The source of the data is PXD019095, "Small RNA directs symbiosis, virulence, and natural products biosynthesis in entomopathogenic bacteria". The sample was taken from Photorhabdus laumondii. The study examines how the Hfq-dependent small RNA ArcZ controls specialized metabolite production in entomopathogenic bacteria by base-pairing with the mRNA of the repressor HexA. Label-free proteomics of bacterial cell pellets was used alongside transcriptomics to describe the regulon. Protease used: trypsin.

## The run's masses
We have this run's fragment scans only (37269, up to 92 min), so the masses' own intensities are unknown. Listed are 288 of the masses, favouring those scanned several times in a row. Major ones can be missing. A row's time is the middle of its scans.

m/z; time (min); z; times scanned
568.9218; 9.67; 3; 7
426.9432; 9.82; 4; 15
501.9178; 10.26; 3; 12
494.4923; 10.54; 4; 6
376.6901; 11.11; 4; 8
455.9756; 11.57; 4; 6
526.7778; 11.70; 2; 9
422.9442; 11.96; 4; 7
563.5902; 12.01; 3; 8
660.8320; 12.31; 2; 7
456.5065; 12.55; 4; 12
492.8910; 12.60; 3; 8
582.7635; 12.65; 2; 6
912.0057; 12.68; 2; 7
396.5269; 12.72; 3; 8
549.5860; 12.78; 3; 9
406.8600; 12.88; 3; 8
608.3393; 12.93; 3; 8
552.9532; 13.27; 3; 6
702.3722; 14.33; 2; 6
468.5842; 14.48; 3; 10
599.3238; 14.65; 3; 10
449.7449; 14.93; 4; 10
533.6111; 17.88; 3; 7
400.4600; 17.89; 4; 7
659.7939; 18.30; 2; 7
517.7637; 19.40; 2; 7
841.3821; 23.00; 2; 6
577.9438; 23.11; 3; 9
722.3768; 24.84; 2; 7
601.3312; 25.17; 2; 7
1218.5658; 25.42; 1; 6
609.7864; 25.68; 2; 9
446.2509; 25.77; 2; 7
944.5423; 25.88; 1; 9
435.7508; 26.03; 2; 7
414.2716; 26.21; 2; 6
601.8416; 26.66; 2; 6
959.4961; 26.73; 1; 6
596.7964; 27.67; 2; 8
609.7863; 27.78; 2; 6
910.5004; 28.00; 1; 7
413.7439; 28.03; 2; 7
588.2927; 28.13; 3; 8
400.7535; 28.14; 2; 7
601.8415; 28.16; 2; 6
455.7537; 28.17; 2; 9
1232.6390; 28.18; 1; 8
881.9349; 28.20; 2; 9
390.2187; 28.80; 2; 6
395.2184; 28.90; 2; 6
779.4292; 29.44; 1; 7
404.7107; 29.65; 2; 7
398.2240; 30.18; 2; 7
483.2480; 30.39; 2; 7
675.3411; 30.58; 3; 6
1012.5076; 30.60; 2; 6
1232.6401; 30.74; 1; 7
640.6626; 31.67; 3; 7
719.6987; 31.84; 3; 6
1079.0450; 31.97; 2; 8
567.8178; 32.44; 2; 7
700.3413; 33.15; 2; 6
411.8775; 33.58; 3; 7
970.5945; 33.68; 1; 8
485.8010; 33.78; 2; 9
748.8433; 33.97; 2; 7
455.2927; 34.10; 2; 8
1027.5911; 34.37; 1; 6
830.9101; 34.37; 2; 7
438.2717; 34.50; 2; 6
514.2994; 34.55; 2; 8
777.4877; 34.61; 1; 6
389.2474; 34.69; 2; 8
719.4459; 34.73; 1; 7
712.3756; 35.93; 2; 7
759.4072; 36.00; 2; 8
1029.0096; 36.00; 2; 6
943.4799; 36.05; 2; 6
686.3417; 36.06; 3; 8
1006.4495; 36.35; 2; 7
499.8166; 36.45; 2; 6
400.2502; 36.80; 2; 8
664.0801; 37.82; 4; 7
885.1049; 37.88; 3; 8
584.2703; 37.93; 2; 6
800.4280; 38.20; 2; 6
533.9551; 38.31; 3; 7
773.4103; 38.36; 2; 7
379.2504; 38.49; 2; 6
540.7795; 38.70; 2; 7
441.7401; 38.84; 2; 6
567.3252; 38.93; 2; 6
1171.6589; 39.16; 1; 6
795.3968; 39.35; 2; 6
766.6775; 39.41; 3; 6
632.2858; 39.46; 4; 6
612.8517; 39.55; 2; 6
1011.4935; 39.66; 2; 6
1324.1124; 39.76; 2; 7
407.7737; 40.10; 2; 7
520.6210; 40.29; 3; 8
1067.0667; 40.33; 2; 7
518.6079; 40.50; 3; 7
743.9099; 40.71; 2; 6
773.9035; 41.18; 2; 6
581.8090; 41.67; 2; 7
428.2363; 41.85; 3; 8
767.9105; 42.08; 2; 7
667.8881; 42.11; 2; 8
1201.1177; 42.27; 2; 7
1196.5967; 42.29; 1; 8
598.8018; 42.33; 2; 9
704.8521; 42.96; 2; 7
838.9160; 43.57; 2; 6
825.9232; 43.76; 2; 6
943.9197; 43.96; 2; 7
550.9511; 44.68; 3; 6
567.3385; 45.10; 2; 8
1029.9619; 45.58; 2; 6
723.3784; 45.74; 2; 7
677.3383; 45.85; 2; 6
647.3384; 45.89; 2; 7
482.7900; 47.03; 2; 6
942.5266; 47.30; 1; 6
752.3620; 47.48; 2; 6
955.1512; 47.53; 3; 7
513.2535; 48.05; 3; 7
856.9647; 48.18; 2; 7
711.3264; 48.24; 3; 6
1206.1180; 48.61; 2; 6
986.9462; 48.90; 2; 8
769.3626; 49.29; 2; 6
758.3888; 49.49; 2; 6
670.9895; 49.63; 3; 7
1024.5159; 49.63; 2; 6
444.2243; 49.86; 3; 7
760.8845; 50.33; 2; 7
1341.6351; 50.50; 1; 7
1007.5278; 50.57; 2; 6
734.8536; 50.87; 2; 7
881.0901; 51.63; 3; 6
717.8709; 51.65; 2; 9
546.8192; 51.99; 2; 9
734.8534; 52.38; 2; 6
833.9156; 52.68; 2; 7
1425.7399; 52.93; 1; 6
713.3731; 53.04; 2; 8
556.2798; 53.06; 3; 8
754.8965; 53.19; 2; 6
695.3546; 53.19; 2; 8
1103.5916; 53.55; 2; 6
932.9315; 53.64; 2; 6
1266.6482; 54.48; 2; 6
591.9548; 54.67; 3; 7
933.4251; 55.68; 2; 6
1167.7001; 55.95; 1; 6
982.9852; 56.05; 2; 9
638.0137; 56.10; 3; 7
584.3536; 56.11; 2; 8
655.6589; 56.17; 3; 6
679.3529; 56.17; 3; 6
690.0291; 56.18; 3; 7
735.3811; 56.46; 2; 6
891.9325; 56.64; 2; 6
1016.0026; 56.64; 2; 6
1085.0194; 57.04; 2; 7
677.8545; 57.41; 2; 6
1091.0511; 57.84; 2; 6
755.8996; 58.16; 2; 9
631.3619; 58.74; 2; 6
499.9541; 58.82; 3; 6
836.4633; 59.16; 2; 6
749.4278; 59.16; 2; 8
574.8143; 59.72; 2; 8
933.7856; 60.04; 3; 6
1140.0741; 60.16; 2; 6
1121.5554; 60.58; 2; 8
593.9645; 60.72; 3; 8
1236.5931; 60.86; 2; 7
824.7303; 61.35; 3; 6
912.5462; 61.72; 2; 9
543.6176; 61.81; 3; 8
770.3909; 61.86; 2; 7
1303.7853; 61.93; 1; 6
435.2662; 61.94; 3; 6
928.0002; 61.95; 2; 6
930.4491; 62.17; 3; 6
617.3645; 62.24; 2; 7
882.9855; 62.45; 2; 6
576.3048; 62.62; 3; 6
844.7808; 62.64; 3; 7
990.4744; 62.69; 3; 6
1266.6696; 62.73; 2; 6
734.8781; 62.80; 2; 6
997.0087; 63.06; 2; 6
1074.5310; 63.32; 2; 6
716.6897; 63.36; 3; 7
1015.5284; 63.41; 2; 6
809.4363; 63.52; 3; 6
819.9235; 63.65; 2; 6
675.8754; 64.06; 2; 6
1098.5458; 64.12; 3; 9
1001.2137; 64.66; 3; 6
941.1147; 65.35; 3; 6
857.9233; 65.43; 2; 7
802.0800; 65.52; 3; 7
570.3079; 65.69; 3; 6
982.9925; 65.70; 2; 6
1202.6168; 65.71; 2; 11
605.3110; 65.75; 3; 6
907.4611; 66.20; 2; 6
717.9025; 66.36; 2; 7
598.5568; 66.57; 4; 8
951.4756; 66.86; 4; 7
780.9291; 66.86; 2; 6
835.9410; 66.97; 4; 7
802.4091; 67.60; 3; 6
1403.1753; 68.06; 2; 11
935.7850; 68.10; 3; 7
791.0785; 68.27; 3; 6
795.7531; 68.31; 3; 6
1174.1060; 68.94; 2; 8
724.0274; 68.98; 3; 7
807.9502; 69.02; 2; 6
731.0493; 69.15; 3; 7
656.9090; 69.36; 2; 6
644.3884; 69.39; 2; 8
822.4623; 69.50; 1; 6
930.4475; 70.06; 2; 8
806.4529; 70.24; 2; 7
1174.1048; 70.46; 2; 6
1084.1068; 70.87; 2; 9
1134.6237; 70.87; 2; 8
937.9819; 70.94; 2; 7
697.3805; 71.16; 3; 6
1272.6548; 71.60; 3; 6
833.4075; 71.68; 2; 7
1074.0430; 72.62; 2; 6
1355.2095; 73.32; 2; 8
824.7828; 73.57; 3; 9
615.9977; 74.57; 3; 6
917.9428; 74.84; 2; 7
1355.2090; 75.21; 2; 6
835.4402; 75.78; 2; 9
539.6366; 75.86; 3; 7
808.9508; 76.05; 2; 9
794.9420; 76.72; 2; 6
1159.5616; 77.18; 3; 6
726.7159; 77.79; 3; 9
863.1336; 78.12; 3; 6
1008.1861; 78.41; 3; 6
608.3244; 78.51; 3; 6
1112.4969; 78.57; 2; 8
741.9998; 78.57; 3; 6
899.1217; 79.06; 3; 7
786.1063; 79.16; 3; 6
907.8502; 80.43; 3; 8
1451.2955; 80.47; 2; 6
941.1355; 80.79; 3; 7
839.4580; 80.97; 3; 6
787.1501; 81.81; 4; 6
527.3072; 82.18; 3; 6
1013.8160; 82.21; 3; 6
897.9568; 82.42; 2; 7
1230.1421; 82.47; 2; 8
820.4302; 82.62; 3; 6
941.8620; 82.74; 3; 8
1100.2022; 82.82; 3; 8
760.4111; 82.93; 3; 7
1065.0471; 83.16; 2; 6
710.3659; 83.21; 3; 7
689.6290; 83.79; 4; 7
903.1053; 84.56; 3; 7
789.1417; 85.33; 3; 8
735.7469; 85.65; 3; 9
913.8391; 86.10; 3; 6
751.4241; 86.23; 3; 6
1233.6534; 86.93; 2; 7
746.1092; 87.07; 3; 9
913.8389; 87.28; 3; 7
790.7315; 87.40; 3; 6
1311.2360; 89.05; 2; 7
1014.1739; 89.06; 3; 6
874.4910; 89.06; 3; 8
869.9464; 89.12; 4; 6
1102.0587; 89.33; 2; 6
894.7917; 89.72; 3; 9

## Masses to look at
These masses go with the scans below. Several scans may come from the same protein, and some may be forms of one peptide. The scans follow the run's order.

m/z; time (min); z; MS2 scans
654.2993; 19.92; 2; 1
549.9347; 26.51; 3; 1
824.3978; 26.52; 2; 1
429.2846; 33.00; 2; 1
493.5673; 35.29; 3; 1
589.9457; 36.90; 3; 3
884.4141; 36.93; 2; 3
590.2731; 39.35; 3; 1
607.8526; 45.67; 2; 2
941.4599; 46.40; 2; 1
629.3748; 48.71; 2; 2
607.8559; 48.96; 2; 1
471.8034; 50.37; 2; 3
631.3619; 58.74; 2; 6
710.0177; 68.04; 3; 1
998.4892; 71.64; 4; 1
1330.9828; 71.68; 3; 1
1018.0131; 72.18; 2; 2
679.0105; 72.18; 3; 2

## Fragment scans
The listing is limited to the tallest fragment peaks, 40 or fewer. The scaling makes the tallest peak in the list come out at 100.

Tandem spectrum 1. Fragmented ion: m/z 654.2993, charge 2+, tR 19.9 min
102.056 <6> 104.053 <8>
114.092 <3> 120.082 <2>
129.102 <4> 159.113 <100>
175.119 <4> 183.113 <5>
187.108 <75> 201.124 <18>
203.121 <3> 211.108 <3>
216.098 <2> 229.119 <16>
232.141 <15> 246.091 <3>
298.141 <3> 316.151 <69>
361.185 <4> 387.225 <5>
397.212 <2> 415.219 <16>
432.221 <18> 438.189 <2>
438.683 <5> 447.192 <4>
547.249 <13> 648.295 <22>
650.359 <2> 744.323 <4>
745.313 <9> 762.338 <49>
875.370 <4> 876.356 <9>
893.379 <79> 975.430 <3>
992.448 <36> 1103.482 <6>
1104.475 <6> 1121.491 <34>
Hits:
1) SVEVMNTDAEGR | 0.99
Protein: Peptidase B (pepB, Q7N231)
Annotation: 175.119 (y1+); 232.141 (y2+); 361.185 (y3+); 432.221 (y4+); 547.249 (y5+); 648.295 (y6+); 762.338 (y7+); 893.379 (y8+); 447.192 (y8++); 992.448 (y9+); 1121.491 (y10+); 187.108 (b2+); 316.151 (b3+); 415.219 (b4+); 745.313 (y7-NH3+); 875.370 (y8-H2O+); 438.189 (y8-H2O++); 438.683 (y8-NH3++); 975.430 (y9-NH3+); 1103.482 (y10-H2O+); 298.141 (b3-H2O+); 397.212 (b4-H2O+); 744.323 (b7-NH3+); 159.113 (a2+); 387.225 (a4+); 201.124 (int(VE-CO)); 211.108 (int(VE-H2O)); 216.098 (int(NT)); 229.119 (int(VE)); 246.091 (int(MN)); 102.056 (imm. E); 104.053 (imm. M); 1104.475 (y10-H2O+ isotope)

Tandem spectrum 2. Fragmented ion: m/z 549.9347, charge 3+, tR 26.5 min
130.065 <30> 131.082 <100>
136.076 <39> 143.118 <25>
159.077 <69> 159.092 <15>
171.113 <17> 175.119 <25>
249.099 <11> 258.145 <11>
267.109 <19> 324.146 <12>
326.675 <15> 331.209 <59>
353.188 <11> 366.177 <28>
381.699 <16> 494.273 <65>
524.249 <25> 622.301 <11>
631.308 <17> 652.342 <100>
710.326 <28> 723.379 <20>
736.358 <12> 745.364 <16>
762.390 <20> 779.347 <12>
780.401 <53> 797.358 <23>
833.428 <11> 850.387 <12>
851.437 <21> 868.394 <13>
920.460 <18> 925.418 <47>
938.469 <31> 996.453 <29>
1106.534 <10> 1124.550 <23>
Hits:
1) SAVEHWSAGATGYGVR | 0.99
Protein: Peptidase B (pepB, Q7N231)
Annotation: 175.119 (y1+); 331.209 (y3+); 494.273 (y4+); 652.342 (y6+); 326.675 (y6++); 723.379 (y7+); 780.401 (y8+); 851.437 (y9+); 938.469 (y10+); 1124.550 (y11+); 631.308 (y12++); 745.364 (y14++); 159.077 (b2+); 258.145 (b3+); 524.249 (b5+); 710.326 (b6+); 797.358 (b7+); 868.394 (b8+); 925.418 (b9+); 996.453 (b10+); 353.188 (y7-H2O++); 762.390 (y8-H2O+); 381.699 (y8-H2O++); 833.428 (y9-H2O+); 920.460 (y10-H2O+); 1106.534 (y11-H2O+); 622.301 (y12-H2O++); 736.358 (y14-H2O++); 779.347 (b7-H2O+); 850.387 (b8-H2O+); 131.082 (a2+); 143.118 (int(AV-CO)); 171.113 (int(AV)); 249.099 (int(EH-H2O)); 267.109 (int(EH)); 324.146 (int(HW)); 366.177 (int(VEH)); 136.076 (imm. Y); 159.092 (imm. W)

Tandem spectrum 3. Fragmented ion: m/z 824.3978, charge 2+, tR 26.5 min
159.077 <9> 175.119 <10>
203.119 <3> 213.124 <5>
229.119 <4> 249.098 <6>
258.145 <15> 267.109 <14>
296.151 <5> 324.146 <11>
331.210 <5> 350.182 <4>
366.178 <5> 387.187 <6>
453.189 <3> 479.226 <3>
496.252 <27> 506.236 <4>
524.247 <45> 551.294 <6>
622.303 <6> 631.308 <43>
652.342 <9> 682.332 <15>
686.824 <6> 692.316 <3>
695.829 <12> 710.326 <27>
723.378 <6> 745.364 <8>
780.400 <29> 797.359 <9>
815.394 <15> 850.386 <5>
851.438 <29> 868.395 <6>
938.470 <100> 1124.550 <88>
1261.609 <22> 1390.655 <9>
The same neutral mass as scan 2, in a different charge state and at about the same time. Recurring here: that scan's y6+, y7+, y8+, y9+, y10+, y11+, y12++ and y14++.
Hits:
1) SAVEHWSAGATGYGVR | 0.99
Protein: Peptidase B (pepB, Q7N231)
Annotation: 175.119 (y1+); 331.210 (y3+); 551.294 (y5+); 652.342 (y6+); 723.378 (y7+); 780.400 (y8+); 851.438 (y9+); 938.470 (y10+); 1124.550 (y11+); 1261.609 (y12+); 631.308 (y12++); 1390.655 (y13+); 695.829 (y13++); 745.364 (y14++); 159.077 (b2+); 258.145 (b3+); 387.187 (b4+); 524.247 (b5+); 710.326 (b6+); 797.359 (b7+); 868.395 (b8+); 622.303 (y12-H2O++); 686.824 (y13-H2O++); 506.236 (b5-H2O+); 692.316 (b6-H2O+); 850.386 (b8-H2O+); 496.252 (a5+); 682.332 (a6+); 815.394 (precursor-H2O++); 229.119 (int(VE)); 249.098 (int(EH-H2O)); 267.109 (int(EH)); 296.151 (int(HW-CO)); 324.146 (int(HW)); 366.178 (int(VEH)); 453.189 (int(EHW))

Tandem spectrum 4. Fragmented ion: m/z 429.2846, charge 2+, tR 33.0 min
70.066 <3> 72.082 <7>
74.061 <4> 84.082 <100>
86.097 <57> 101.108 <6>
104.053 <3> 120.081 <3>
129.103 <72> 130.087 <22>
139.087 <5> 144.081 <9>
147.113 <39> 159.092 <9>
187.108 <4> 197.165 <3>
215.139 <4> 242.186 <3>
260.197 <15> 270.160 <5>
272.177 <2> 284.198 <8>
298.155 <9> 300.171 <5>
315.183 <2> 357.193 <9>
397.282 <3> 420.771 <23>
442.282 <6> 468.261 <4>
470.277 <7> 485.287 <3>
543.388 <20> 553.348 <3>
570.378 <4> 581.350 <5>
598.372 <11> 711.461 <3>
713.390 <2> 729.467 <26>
Hits:
1) KWLGIIK | 0.99
Protein: Ribosome maturation factor RimP (rimP, Q7MYY5)
Annotation: 147.113 (y1+); 260.197 (y2+); 543.388 (y5+); 729.467 (y6+); 315.183 (b2+); 485.287 (b4+); 598.372 (b5+); 711.461 (b6+); 129.103 (y1-H2O+); 130.087 (y1-NH3+); 242.186 (y2-H2O+); 298.155 (b2-NH3+); 468.261 (b4-NH3+); 581.350 (b5-NH3+); 101.108 (a1+); 570.378 (a5+); 420.771 (precursor-NH3++); 272.177 (int(WL-CO)); 284.198 (int(LGI)); 300.171 (int(WL)); 357.193 (int(WLG)); 397.282 (int(LGII)); 470.277 (int(WLGI)); 84.082 (imm. K-NH3); 86.097 (imm. L/I); 159.092 (imm. W)

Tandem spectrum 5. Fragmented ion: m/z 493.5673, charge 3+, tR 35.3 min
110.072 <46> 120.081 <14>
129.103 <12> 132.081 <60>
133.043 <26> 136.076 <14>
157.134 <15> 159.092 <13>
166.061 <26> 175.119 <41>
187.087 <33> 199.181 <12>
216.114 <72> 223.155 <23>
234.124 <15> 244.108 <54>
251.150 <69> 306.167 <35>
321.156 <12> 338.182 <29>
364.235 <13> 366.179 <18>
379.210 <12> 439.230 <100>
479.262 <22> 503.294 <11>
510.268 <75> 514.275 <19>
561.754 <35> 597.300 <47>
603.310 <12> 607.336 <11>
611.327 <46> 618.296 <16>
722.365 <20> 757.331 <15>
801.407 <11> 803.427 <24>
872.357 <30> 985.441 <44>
Hits:
1) GWIHIDC(+57.02)SATYR | 0.99
Protein: Peptidase B (pepB, Q7N231)
Annotation: 175.119 (y1+); 338.182 (y2+); 439.230 (y3+); 510.268 (y4+); 597.300 (y5+); 757.331 (y6+); 872.357 (y7+); 985.441 (y8+); 561.754 (y9++); 618.296 (y10++); 244.108 (b2+); 607.336 (b5+); 722.365 (b6+); 321.156 (y2-NH3+); 216.114 (a2+); 223.155 (int(IH-CO)); 251.150 (int(IH)); 364.235 (int(IHI)); 366.179 (int(HID)); 479.262 (int(IHID)); 110.072 (imm. H); 133.043 (imm. C(cam)); 136.076 (imm. Y); 159.092 (imm. W)

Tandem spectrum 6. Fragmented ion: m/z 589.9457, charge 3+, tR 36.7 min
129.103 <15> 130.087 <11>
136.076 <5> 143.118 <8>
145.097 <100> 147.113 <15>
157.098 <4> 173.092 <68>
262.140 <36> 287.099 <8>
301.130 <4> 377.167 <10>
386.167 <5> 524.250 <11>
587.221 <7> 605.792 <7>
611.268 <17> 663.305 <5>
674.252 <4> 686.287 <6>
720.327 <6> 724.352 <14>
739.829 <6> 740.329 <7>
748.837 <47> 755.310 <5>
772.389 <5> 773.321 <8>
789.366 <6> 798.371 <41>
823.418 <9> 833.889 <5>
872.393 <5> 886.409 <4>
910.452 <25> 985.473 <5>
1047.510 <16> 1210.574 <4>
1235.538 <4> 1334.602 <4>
Hits:
1) TAVGNDYHSVLSFDDK | 0.99
Protein: Peptidase B (pepB, Q7N231)
Annotation: 147.113 (y1+); 262.140 (y2+); 377.167 (y3+); 611.268 (y5+); 724.352 (y6+); 823.418 (y7+); 910.452 (y8+); 1047.510 (y9+); 1210.574 (y10+); 605.792 (y10++); 663.305 (y11++); 720.327 (y12++); 748.837 (y13++); 798.371 (y14++); 833.889 (y15++); 173.092 (b2+); 129.103 (y1-H2O+); 130.087 (y1-NH3+); 739.829 (y13-H2O++); 740.329 (y13-NH3++); 789.366 (y14-H2O++); 145.097 (a2+); 157.098 (int(VG)); 287.099 (int(GND)); 301.130 (int(YH)); 386.167 (int(VGND)); 136.076 (imm. Y)

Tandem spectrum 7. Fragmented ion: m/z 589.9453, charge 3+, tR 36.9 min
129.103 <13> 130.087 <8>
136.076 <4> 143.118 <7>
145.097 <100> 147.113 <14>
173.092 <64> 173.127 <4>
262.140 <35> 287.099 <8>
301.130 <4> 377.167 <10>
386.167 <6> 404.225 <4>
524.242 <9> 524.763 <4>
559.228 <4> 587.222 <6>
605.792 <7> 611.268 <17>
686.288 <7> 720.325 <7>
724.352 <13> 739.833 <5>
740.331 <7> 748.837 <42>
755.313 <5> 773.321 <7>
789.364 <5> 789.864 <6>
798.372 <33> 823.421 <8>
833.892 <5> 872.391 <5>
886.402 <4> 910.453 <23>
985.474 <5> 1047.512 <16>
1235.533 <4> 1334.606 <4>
Same precursor as scan 6 and at about the same time. The peaks in common include that scan's y7+, y8+, y9+, y10++, y12++, y13++, y14++ and y15++.
Hits:
1) TAVGNDYHSVLSFDDK | 0.99
Protein: Peptidase B (pepB, Q7N231)
Annotation: 147.113 (y1+); 262.140 (y2+); 377.167 (y3+); 611.268 (y5+); 724.352 (y6+); 823.421 (y7+); 910.453 (y8+); 1047.512 (y9+); 605.792 (y10++); 720.325 (y12++); 748.837 (y13++); 798.372 (y14++); 833.892 (y15++); 173.092 (b2+); 129.103 (y1-H2O+); 130.087 (y1-NH3+); 739.833 (y13-H2O++); 740.331 (y13-NH3++); 789.364 (y14-H2O++); 789.864 (y14-NH3++); 145.097 (a2+); 287.099 (int(GND)); 301.130 (int(YH)); 386.167 (int(VGND)); 136.076 (imm. Y)

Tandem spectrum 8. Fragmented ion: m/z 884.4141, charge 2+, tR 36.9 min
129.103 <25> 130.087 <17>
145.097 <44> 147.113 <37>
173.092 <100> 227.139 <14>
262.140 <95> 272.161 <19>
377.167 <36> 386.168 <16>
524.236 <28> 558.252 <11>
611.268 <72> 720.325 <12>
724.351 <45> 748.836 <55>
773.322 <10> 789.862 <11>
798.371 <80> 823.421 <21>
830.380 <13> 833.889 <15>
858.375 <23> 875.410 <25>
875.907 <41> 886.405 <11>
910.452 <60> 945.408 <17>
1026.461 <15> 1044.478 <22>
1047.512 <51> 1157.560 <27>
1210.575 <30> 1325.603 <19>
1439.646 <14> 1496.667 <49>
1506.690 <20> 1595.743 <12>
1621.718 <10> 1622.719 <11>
The same neutral mass as scan 7, at another charge and at about the same time. The peaks in common include that scan's y6+, y7+, y8+, y9+, y12++, y13++, y14++ and y15++.
Hits:
1) TAVGNDYHSVLSFDDK | 0.99
Protein: Peptidase B (pepB, Q7N231)
Annotation: 147.113 (y1+); 262.140 (y2+); 377.167 (y3+); 524.236 (y4+); 611.268 (y5+); 724.351 (y6+); 823.421 (y7+); 910.452 (y8+); 1047.512 (y9+); 1210.575 (y10+); 1325.603 (y11+); 1439.646 (y12+); 720.325 (y12++); 1496.667 (y13+); 748.836 (y13++); 1595.743 (y14+); 798.371 (y14++); 833.889 (y15++); 173.092 (b2+); 272.161 (b3+); 558.252 (b6+); 858.375 (b8+); 945.408 (b9+); 1044.478 (b10+); 1157.560 (b11+); 1506.690 (b14+); 1621.718 (b15+); 129.103 (y1-H2O+); 130.087 (y1-NH3+); 789.862 (y14-NH3++); 1026.461 (b10-H2O+); 145.097 (a2+); 830.380 (a8+); 875.410 (precursor-H2O++); 875.907 (precursor-NH3++); 386.168 (int(VGND)); 1622.719 (b15+ isotope)

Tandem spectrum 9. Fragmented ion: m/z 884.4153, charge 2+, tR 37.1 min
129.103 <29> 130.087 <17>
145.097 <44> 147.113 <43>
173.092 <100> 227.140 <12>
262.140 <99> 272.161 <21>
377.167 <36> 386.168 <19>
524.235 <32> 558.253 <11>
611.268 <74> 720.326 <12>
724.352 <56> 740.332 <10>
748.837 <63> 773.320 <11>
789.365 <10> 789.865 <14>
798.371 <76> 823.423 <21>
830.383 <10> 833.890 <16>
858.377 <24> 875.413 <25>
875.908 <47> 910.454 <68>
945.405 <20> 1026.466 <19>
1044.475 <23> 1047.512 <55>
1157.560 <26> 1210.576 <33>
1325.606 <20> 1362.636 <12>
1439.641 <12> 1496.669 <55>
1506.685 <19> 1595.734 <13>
Same neutral mass as scan 6, in a different charge state and at about the same time. Recurring here: that scan's y7+, y8+, y9+, y10+, y12++, y13++, y14++ and y15++.
Hits:
1) TAVGNDYHSVLSFDDK | 0.99
Protein: Peptidase B (pepB, Q7N231)
Annotation: 147.113 (y1+); 262.140 (y2+); 377.167 (y3+); 524.235 (y4+); 611.268 (y5+); 724.352 (y6+); 823.423 (y7+); 910.454 (y8+); 1047.512 (y9+); 1210.576 (y10+); 1325.606 (y11+); 1439.641 (y12+); 720.326 (y12++); 1496.669 (y13+); 748.837 (y13++); 1595.734 (y14+); 798.371 (y14++); 833.890 (y15++); 173.092 (b2+); 272.161 (b3+); 558.253 (b6+); 858.377 (b8+); 945.405 (b9+); 1044.475 (b10+); 1157.560 (b11+); 1506.685 (b14+); 129.103 (y1-H2O+); 130.087 (y1-NH3+); 789.365 (y14-H2O++); 789.865 (y14-NH3++); 1026.466 (b10-H2O+); 145.097 (a2+); 830.383 (a8+); 875.413 (precursor-H2O++); 875.908 (precursor-NH3++); 386.168 (int(VGND))

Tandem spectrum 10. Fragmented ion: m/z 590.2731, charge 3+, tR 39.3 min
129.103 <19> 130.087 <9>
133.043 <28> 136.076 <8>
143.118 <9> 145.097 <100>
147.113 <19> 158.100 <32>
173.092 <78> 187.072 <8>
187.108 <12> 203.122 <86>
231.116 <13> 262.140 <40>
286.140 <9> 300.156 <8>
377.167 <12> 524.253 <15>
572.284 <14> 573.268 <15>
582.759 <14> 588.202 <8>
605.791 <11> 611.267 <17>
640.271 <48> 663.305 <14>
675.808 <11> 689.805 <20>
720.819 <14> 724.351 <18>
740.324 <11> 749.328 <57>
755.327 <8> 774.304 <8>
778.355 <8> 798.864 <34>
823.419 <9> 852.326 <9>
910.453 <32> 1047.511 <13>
Compared with scan 9, the neutral mass is about 0.98 Da heavier. The peaks in common include that scan's y1+, y2+, y3+, y5+, y6+, y7+, y8+ and y9+. Shifted by that mass, divided by the ion's charge: that scan's y12++ to 720.819, y13++ to 749.328, y14++ to 798.864.
Hits:
1) TAVGN(+0.98)DYHSVLSFDDK | 0.98
Protein: Peptidase B (pepB, Q7N231)
Annotation: 147.113 (y1+); 262.140 (y2+); 377.167 (y3+); 611.267 (y5+); 724.351 (y6+); 823.419 (y7+); 910.453 (y8+); 1047.511 (y9+); 605.791 (y10++); 663.305 (y11++); 720.819 (y12++); 749.328 (y13++); 798.864 (y14++); 173.092 (b2+); 129.103 (y1-H2O+); 130.087 (y1-NH3+); 740.324 (y13-H2O++); 145.097 (a2+); 187.108 (int(SV)); 136.076 (imm. Y)

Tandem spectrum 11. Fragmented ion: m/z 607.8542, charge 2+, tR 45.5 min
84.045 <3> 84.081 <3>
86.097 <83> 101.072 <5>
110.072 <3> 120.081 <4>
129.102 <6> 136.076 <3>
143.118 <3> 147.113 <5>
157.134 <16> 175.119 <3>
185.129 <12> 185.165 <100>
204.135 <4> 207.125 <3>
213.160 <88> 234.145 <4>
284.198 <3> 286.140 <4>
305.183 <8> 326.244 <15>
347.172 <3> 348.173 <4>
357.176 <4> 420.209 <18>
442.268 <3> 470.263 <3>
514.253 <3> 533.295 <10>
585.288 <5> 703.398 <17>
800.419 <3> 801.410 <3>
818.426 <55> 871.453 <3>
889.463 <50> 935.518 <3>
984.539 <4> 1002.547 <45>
Hits:
1) LVLADGLIDASK | 0.99
Protein: Peptidase B (pepB, Q7N231)
Annotation: 147.113 (y1+); 234.145 (y2+); 305.183 (y3+); 420.209 (y4+); 533.295 (y5+); 703.398 (y7+); 818.426 (y8+); 889.463 (y9+); 1002.547 (y10+); 213.160 (b2+); 326.244 (b3+); 129.102 (y1-H2O+); 800.419 (y8-H2O+); 871.453 (y9-H2O+); 984.539 (y10-H2O+); 185.165 (a2+); 157.134 (int(LA-CO)); 185.129 (int(LA)); 284.198 (int(VLA)); 286.140 (int(DGL)); 357.176 (int(LADG)); 84.081 (imm. K-NH3); 86.097 (imm. L/I)

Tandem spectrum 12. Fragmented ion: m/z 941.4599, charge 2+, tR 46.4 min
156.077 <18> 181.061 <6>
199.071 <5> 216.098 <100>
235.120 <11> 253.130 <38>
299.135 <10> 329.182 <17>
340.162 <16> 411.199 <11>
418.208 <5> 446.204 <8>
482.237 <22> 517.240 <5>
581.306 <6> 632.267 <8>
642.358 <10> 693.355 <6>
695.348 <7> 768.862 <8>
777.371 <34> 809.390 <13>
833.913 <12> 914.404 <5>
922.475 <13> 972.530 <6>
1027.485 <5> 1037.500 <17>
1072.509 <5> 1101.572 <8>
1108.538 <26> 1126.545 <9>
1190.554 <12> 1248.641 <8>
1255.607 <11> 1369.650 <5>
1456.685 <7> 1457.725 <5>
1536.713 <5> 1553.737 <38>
Hits:
1) SQLPSNFADLNNVAASPH | 0.99
Protein: Peptidase B (pepB, Q7N231)
Annotation: 156.077 (y1+); 253.130 (y2+); 340.162 (y3+); 411.199 (y4+); 482.237 (y5+); 581.306 (y6+); 695.348 (y7+); 809.390 (y8+); 922.475 (y9+); 1037.500 (y10+); 1108.538 (y11+); 1255.607 (y12+); 1369.650 (y13+); 1456.685 (y14+); 1553.737 (y15+); 777.371 (y15++); 833.913 (y16++); 216.098 (b2+); 329.182 (b3+); 235.120 (y2-H2O+); 1536.713 (y15-NH3+); 768.862 (y15-NH3++); 199.071 (b2-NH3+); 299.135 (int(PSN)); 446.204 (int(PSNF)); 517.240 (int(PSNFA)); 632.267 (int(PSNFAD))

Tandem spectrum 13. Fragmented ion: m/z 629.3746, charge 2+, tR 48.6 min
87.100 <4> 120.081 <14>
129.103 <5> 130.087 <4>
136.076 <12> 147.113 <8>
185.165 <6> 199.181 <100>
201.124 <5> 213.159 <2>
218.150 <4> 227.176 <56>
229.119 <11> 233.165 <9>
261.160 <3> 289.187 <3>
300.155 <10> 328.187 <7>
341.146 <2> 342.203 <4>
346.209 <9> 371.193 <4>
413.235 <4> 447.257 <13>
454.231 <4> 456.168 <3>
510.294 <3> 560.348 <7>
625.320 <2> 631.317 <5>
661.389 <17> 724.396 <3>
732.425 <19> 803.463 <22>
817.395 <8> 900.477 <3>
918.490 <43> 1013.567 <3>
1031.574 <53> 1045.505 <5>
Hits:
1) LIIDAATLTGAAK | 0.99
Protein: Peptidase B (pepB, Q7N231)
Annotation: 147.113 (y1+); 218.150 (y2+); 289.187 (y3+); 346.209 (y4+); 447.257 (y5+); 661.389 (y7+); 732.425 (y8+); 803.463 (y9+); 918.490 (y10+); 1031.574 (y11+); 227.176 (b2+); 129.103 (y1-H2O+); 130.087 (y1-NH3+); 201.124 (y2-NH3+); 900.477 (y10-H2O+); 1013.567 (y11-H2O+); 199.181 (a2+); 229.119 (int(ID)); 300.155 (int(IDA)); 342.203 (int(IID)); 371.193 (int(IDAA)); 413.235 (int(IIDA))
Another precursor seems to contribute: VIDIWAAANER [z=2] - 213.159 (b2+); 328.187 (b3+); 631.317 (y6+); 817.395 (y7+); 1045.505 (y9+)

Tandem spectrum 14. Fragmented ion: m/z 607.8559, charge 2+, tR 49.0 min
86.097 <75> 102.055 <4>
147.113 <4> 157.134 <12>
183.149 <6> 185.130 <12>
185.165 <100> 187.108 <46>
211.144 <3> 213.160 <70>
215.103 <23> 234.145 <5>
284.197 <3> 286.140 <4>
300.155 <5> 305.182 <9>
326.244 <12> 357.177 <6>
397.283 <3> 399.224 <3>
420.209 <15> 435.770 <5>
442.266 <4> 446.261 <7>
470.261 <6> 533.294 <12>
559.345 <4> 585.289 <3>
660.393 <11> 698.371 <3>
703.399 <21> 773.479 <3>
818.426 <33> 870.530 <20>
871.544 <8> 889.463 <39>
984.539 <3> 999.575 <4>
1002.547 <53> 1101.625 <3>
The same precursor as scan 11, but 4 min later. The peaks in common include that scan's y2+, y3+, y4+, y5+, y7+, y8+, y9+ and y10+.
Hits:
1) LVLADGLIDASK | 0.99
Protein: Peptidase B (pepB, Q7N231)
Annotation: 147.113 (y1+); 234.145 (y2+); 305.182 (y3+); 420.209 (y4+); 533.294 (y5+); 703.399 (y7+); 818.426 (y8+); 889.463 (y9+); 1002.547 (y10+); 1101.625 (y11+); 213.160 (b2+); 326.244 (b3+); 397.283 (b4+); 984.539 (y10-H2O+); 185.165 (a2+); 157.134 (int(LA-CO)); 185.130 (int(LA)); 284.197 (int(VLA)); 286.140 (int(DGL)); 300.155 (int(LAD)); 357.177 (int(LADG)); 399.224 (int(VLAD)); 86.097 (imm. L/I)
Another precursor seems to contribute: DVEPITIALDK [z=2] - 215.103 (b2+); 446.261 (y4+); 559.345 (y5+); 660.393 (y6+); 773.479 (y7+); 870.530 (y8+); 999.575 (y9+)

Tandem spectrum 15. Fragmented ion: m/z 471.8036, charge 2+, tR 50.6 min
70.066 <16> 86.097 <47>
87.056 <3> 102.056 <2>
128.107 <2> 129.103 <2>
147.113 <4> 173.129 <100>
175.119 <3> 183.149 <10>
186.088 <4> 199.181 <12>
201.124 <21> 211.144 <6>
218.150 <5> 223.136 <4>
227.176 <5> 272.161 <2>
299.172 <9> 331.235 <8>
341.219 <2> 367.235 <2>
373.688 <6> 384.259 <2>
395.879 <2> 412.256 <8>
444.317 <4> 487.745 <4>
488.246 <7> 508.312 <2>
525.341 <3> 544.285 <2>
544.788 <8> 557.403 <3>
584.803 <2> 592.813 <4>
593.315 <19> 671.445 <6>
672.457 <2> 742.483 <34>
Hits:
1) SIANLLLAK | 0.99
Protein: Peptidase B (pepB, Q7N231)
Annotation: 147.113 (y1+); 218.150 (y2+); 331.235 (y3+); 444.317 (y4+); 557.403 (y5+); 671.445 (y6+); 742.483 (y7+); 201.124 (b2+); 272.161 (b3+); 129.103 (y1-H2O+); 173.129 (a2+); 186.088 (int(AN)); 199.181 (int(LL-CO)); 227.176 (int(LL)); 299.172 (int(IAN)); 341.219 (int(NLL)); 412.256 (int(IANL)); 86.097 (imm. L/I); 87.056 (imm. N); 672.457 (y6+ isotope)

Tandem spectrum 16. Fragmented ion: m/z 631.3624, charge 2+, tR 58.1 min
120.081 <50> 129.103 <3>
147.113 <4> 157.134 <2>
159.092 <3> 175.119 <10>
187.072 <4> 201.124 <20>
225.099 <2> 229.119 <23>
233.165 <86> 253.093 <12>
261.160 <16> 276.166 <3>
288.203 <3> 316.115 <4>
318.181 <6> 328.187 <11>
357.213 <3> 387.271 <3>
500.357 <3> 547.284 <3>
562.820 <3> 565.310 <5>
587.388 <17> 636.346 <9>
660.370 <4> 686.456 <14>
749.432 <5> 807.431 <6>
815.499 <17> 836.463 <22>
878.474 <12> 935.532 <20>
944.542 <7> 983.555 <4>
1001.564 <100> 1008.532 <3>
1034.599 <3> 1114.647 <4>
Hits:
1) FIGEEVSLVLR | 0.99
Protein: Ribosome maturation factor RimP (rimP, Q7MYY5)
Annotation: 175.119 (y1+); 288.203 (y2+); 387.271 (y3+); 500.357 (y4+); 587.388 (y5+); 686.456 (y6+); 815.499 (y7+); 944.542 (y8+); 1001.564 (y9+); 1114.647 (y10+); 261.160 (b2+); 318.181 (b3+); 983.555 (y9-H2O+); 233.165 (a2+); 187.072 (int(GE)); 201.124 (int(SL)); 316.115 (int(GEE)); 120.081 (imm. F)
Another precursor seems to contribute: DLVVSLAYQVR [z=2] - 229.119 (b2+); 328.187 (b3+); 565.310 (y4+); 636.346 (y5+); 749.432 (y6+); 836.463 (y7+); 935.532 (y8+); 1034.599 (y9+)

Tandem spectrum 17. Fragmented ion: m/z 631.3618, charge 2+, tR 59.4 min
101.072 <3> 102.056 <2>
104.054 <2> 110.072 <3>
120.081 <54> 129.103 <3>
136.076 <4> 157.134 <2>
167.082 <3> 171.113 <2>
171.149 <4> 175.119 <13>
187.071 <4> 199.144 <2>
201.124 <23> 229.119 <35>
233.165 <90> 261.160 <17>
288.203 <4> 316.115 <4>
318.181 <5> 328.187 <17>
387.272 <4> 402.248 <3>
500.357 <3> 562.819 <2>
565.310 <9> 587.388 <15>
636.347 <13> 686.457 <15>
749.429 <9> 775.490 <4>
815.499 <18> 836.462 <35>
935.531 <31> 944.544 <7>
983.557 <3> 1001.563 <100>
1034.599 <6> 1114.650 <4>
Same precursor as scan 16. The peaks in common include scan 16's y3+, y4+, y5+, y6+, y7+, y8+, y9+ and y10+.
Hits:
1) FIGEEVSLVLR | 0.99
Protein: Ribosome maturation factor RimP (rimP, Q7MYY5)
Annotation: 175.119 (y1+); 288.203 (y2+); 387.272 (y3+); 500.357 (y4+); 587.388 (y5+); 686.457 (y6+); 815.499 (y7+); 944.544 (y8+); 1001.563 (y9+); 1114.650 (y10+); 261.160 (b2+); 318.181 (b3+); 983.557 (y9-H2O+); 233.165 (a2+); 171.113 (int(IG)); 187.071 (int(GE)); 201.124 (int(SL)); 316.115 (int(GEE)); 102.056 (imm. E); 120.081 (imm. F)
Another precursor seems to contribute: DLVVSLAYQVR [z=2] - 229.119 (b2+); 328.187 (b3+); 402.248 (y3+); 565.310 (y4+); 636.347 (y5+); 749.429 (y6+); 836.462 (y7+); 935.531 (y8+); 1034.599 (y9+)

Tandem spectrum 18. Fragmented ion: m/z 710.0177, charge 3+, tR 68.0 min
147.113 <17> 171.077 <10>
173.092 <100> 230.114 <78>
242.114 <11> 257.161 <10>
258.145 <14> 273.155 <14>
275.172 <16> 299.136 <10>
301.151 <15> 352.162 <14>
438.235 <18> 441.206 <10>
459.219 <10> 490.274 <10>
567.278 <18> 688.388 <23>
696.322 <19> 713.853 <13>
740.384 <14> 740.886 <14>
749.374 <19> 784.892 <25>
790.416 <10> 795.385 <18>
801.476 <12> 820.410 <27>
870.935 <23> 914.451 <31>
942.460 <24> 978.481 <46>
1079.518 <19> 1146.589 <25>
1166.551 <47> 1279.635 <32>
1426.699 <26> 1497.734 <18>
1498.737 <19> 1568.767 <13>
Hits:
1) TAGASTAAAFLSHFVEEYQK | 0.99
Protein: Peptidase B (pepB, Q7N231)
Annotation: 147.113 (y1+); 275.172 (y2+); 438.235 (y3+); 567.278 (y4+); 696.322 (y5+); 795.385 (y6+); 942.460 (y7+); 1079.518 (y8+); 1166.551 (y9+); 1279.635 (y10+); 1426.699 (y11+); 713.853 (y11++); 1497.734 (y12+); 749.374 (y12++); 1568.767 (y13+); 784.892 (y13++); 820.410 (y14++); 870.935 (y15++); 914.451 (y16++); 978.481 (y18++); 173.092 (b2+); 230.114 (b3+); 301.151 (b4+); 257.161 (y2-H2O+); 258.145 (y2-NH3+); 273.155 (a4+); 1498.737 (y12+ isotope)

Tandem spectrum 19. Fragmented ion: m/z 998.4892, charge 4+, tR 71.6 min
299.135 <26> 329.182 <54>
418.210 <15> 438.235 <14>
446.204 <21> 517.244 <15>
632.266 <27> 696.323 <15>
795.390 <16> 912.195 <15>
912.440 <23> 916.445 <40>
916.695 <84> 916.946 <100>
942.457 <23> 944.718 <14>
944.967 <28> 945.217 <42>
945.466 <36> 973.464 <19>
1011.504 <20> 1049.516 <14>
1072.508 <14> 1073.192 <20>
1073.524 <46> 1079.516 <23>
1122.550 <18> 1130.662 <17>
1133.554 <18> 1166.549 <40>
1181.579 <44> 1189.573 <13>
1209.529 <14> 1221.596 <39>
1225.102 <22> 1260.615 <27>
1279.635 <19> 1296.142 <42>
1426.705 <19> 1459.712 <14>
Relative to scan 18, the neutral mass is about 1862.90 Da heavier. Recurring here: scan 18's y3+, y5+, y6+, y7+, y8+, y9+, y10+ and y11+.
Hits:
1) SQLPSNFADLNNVAASPHTAGASTAAAFLSHFVEEYQK | 0.90
Protein: Peptidase B (pepB, Q7N231)
Annotation: 438.235 (y3+); 696.323 (y5+); 795.390 (y6+); 942.457 (y7+); 1079.516 (y8+); 1166.549 (y9+); 1279.635 (y10+); 1426.705 (y11+); 1181.579 (y22++); 1225.102 (y23++); 1260.615 (y24++); 1296.142 (y25++); 1459.712 (y28++); 1049.516 (y30+++); 1073.192 (y31+++); 1221.596 (y35+++); 916.445 (y35++++); 944.718 (y36++++); 329.182 (b3+); 1073.524 (b10+); 299.135 (int(PSN)); 446.204 (int(PSNF)); 517.244 (int(PSNFA)); 632.266 (int(PSNFAD)); 916.695 (y35++++ isotope); 916.946 (y35++++ 2nd isotope); 944.967 (y36++++ isotope); 945.217 (y36++++ 2nd isotope); 945.466 (y36++++ 3rd isotope)

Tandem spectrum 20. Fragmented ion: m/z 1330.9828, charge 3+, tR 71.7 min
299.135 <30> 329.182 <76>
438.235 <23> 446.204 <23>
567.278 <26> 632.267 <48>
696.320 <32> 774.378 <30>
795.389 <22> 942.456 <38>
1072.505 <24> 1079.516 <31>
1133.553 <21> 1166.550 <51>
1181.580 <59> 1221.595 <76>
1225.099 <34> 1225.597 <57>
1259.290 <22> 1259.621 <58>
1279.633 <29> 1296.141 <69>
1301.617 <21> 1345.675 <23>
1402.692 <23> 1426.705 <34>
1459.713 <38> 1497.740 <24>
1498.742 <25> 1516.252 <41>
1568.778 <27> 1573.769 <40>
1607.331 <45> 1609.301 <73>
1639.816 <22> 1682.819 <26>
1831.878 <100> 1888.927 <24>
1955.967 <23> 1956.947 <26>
The same neutral mass as scan 19, at another charge and at about the same time. Shared peaks include that scan's y9+, y10+, y11+, y22++, y23++, y25++, y28++ and y35+++.
Hits:
1) SQLPSNFADLNNVAASPHTAGASTAAAFLSHFVEEYQK | 0.99
Protein: Peptidase B (pepB, Q7N231)
Annotation: 438.235 (y3+); 567.278 (y4+); 696.320 (y5+); 795.389 (y6+); 942.456 (y7+); 1079.516 (y8+); 1166.550 (y9+); 1279.633 (y10+); 1426.705 (y11+); 1497.740 (y12+); 1568.778 (y13+); 1639.816 (y14+); 1955.967 (y18+); 1181.580 (y22++); 1225.099 (y23++); 1296.141 (y25++); 1345.675 (y26++); 1402.692 (y27++); 1459.713 (y28++); 1516.252 (y29++); 1573.769 (y30++); 1609.301 (y31++); 1682.819 (y32++); 1831.878 (y35++); 1221.595 (y35+++); 1259.290 (y36+++); 329.182 (b3+); 774.378 (b7+); 1301.617 (b12+); 299.135 (int(PSN)); 446.204 (int(PSNF)); 632.267 (int(PSNFAD)); 1225.597 (y23++ isotope); 1259.621 (y36+++ isotope); 1498.742 (y12+ isotope); 1956.947 (y18+ isotope)

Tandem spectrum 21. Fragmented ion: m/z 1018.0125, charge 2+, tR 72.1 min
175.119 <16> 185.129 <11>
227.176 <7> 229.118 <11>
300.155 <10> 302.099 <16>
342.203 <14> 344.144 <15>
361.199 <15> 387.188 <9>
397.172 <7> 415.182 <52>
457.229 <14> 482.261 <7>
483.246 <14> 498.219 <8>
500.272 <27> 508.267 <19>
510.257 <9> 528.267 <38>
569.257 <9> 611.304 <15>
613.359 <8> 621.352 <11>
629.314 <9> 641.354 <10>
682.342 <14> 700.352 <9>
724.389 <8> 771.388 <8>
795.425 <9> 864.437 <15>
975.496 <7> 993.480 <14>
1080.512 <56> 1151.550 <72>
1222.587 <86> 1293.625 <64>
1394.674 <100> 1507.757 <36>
Hits:
1) LADDLLTAAASENELFWR | 0.99
Protein: Peptidase B (pepB, Q7N231)
Annotation: 175.119 (y1+); 361.199 (y2+); 508.267 (y3+); 621.352 (y4+); 864.437 (y6+); 993.480 (y7+); 1080.512 (y8+); 1151.550 (y9+); 1222.587 (y10+); 1293.625 (y11+); 1394.674 (y12+); 1507.757 (y13+); 185.129 (b2+); 300.155 (b3+); 415.182 (b4+); 528.267 (b5+); 641.354 (b6+); 397.172 (b4-H2O+); 510.257 (b5-H2O+); 724.389 (b7-H2O+); 795.425 (b8-H2O+); 387.188 (a4+); 500.272 (a5+); 613.359 (a6+); 227.176 (int(LL)); 229.118 (int(DL)); 302.099 (int(ADD)); 342.203 (int(DLL)); 344.144 (int(DDL)); 457.229 (int(DDLL))

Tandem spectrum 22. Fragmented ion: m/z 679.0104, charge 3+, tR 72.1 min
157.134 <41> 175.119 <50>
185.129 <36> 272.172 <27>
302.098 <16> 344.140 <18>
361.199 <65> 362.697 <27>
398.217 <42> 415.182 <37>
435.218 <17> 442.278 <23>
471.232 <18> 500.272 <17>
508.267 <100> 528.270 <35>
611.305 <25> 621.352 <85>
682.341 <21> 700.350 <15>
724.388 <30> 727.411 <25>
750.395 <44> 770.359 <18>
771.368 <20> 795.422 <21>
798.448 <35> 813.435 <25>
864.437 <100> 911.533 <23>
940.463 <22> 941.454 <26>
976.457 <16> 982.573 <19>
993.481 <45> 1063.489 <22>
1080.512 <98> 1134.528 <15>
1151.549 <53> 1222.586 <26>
Same neutral mass as scan 21, in a different charge state and at about the same time. The peaks in common include scan 21's y2+, y3+, y4+, y6+, y7+, y8+, y9+ and y10+.
Hits:
1) LADDLLTAAASENELFWR | 0.99
Protein: Peptidase B (pepB, Q7N231)
Annotation: 175.119 (y1+); 361.199 (y2+); 508.267 (y3+); 621.352 (y4+); 750.395 (y5+); 864.437 (y6+); 993.481 (y7+); 1080.512 (y8+); 1151.549 (y9+); 1222.586 (y10+); 185.129 (b2+); 415.182 (b4+); 528.270 (b5+); 813.435 (b8+); 976.457 (y7-NH3+); 1063.489 (y8-NH3+); 1134.528 (y9-NH3+); 724.388 (b7-H2O+); 795.422 (b8-H2O+); 157.134 (a2+); 500.272 (a5+); 302.098 (int(ADD)); 344.140 (int(DDL))

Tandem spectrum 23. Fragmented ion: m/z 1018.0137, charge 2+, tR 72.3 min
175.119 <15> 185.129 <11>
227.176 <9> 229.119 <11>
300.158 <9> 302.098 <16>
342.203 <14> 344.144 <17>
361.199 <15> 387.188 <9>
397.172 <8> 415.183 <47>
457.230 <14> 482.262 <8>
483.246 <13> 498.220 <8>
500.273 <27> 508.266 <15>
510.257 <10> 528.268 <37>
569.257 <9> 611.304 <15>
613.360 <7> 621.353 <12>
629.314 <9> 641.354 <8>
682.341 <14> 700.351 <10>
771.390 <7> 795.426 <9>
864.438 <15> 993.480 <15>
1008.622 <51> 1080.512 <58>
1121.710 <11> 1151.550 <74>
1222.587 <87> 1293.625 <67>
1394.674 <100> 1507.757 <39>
Same precursor as scan 21 and at about the same time. Recurring here: scan 21's y6+, y7+, y8+, y9+, y10+, y11+, y12+ and y13+.
Hits:
1) LADDLLTAAASENELFWR | 0.99
Protein: Peptidase B (pepB, Q7N231)
Annotation: 175.119 (y1+); 361.199 (y2+); 508.266 (y3+); 621.353 (y4+); 864.438 (y6+); 993.480 (y7+); 1080.512 (y8+); 1151.550 (y9+); 1222.587 (y10+); 1293.625 (y11+); 1394.674 (y12+); 1507.757 (y13+); 185.129 (b2+); 300.158 (b3+); 415.183 (b4+); 528.268 (b5+); 641.354 (b6+); 397.172 (b4-H2O+); 510.257 (b5-H2O+); 795.426 (b8-H2O+); 387.188 (a4+); 500.273 (a5+); 613.360 (a6+); 227.176 (int(LL)); 229.119 (int(DL)); 302.098 (int(ADD)); 342.203 (int(DLL)); 344.144 (int(DDL)); 457.230 (int(DDLL))

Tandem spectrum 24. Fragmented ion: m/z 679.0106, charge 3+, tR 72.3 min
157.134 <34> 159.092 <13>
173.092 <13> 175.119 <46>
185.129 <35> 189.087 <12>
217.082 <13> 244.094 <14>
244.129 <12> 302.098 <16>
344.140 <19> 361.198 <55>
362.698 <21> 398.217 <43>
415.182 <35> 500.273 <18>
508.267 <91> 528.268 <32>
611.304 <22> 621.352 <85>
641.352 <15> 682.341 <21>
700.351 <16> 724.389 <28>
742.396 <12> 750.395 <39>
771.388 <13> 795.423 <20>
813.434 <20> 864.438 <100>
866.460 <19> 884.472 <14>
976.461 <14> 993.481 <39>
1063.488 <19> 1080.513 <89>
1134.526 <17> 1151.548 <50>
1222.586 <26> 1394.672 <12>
Same neutral mass as scan 21, in a different charge state and at about the same time. The peaks in common include scan 21's y3+, y4+, y6+, y7+, y8+, y9+, y10+ and y12+.
Hits:
1) LADDLLTAAASENELFWR | 0.99
Protein: Peptidase B (pepB, Q7N231)
Annotation: 175.119 (y1+); 361.198 (y2+); 508.267 (y3+); 621.352 (y4+); 750.395 (y5+); 864.438 (y6+); 993.481 (y7+); 1080.513 (y8+); 1151.548 (y9+); 1222.586 (y10+); 1394.672 (y12+); 185.129 (b2+); 415.182 (b4+); 528.268 (b5+); 641.352 (b6+); 742.396 (b7+); 813.434 (b8+); 884.472 (b9+); 976.461 (y7-NH3+); 1063.488 (y8-NH3+); 1134.526 (y9-NH3+); 724.389 (b7-H2O+); 795.423 (b8-H2O+); 866.460 (b9-H2O+); 157.134 (a2+); 500.273 (a5+); 173.092 (int(TA)); 189.087 (int(SE-CO)); 217.082 (int(SE)); 244.094 (int(EN)); 244.129 (int(TAA)); 302.098 (int(ADD)); 159.092 (imm. W)

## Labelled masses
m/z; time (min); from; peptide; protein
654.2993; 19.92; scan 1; SVEVMNTDAEGR; pepB
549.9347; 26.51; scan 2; SAVEHWSAGATGYGVR; pepB
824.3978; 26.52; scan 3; SAVEHWSAGATGYGVR; pepB
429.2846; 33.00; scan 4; KWLGIIK; rimP
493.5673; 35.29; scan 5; GWIHIDC(+57.02)SATYR; pepB
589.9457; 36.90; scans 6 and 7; TAVGNDYHSVLSFDDK; pepB
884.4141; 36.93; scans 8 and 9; TAVGNDYHSVLSFDDK; pepB
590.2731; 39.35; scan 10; TAVGN(+0.98)DYHSVLSFDDK; pepB
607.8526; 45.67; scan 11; LVLADGLIDASK; pepB
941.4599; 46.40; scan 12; SQLPSNFADLNNVAASPH; pepB
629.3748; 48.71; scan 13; LIIDAATLTGAAK; pepB
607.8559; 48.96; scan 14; LVLADGLIDASK; pepB
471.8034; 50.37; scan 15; SIANLLLAK; pepB
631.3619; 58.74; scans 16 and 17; FIGEEVSLVLR; rimP
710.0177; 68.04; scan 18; TAGASTAAAFLSHFVEEYQK; pepB
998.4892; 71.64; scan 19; SQLPSNFADLNNVAASPHTAGASTAAAFLSHFVEEYQK; pepB
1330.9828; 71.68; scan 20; SQLPSNFADLNNVAASPHTAGASTAAAFLSHFVEEYQK; pepB
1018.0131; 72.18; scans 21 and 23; LADDLLTAAASENELFWR; pepB
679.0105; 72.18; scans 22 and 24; LADDLLTAAASENELFWR; pepB

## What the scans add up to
- Scans 1, 2, 3, 5, 6, 7, 8, 9, 10, 11, 12, 13, 14, 15, 18, 19, 20, 21, 22, 23 and 24: 11 peptides of Peptidase B (pepB, Q7N231). These scans cover residues 271-294, 299-345, 354-403 and 405-429 of its 431 residues.
- Scans 4, 16 and 17: 2 peptides of Ribosome maturation factor RimP (rimP, Q7MYY5). These scans cover residues 96-106 and 114-120 of its 152 residues.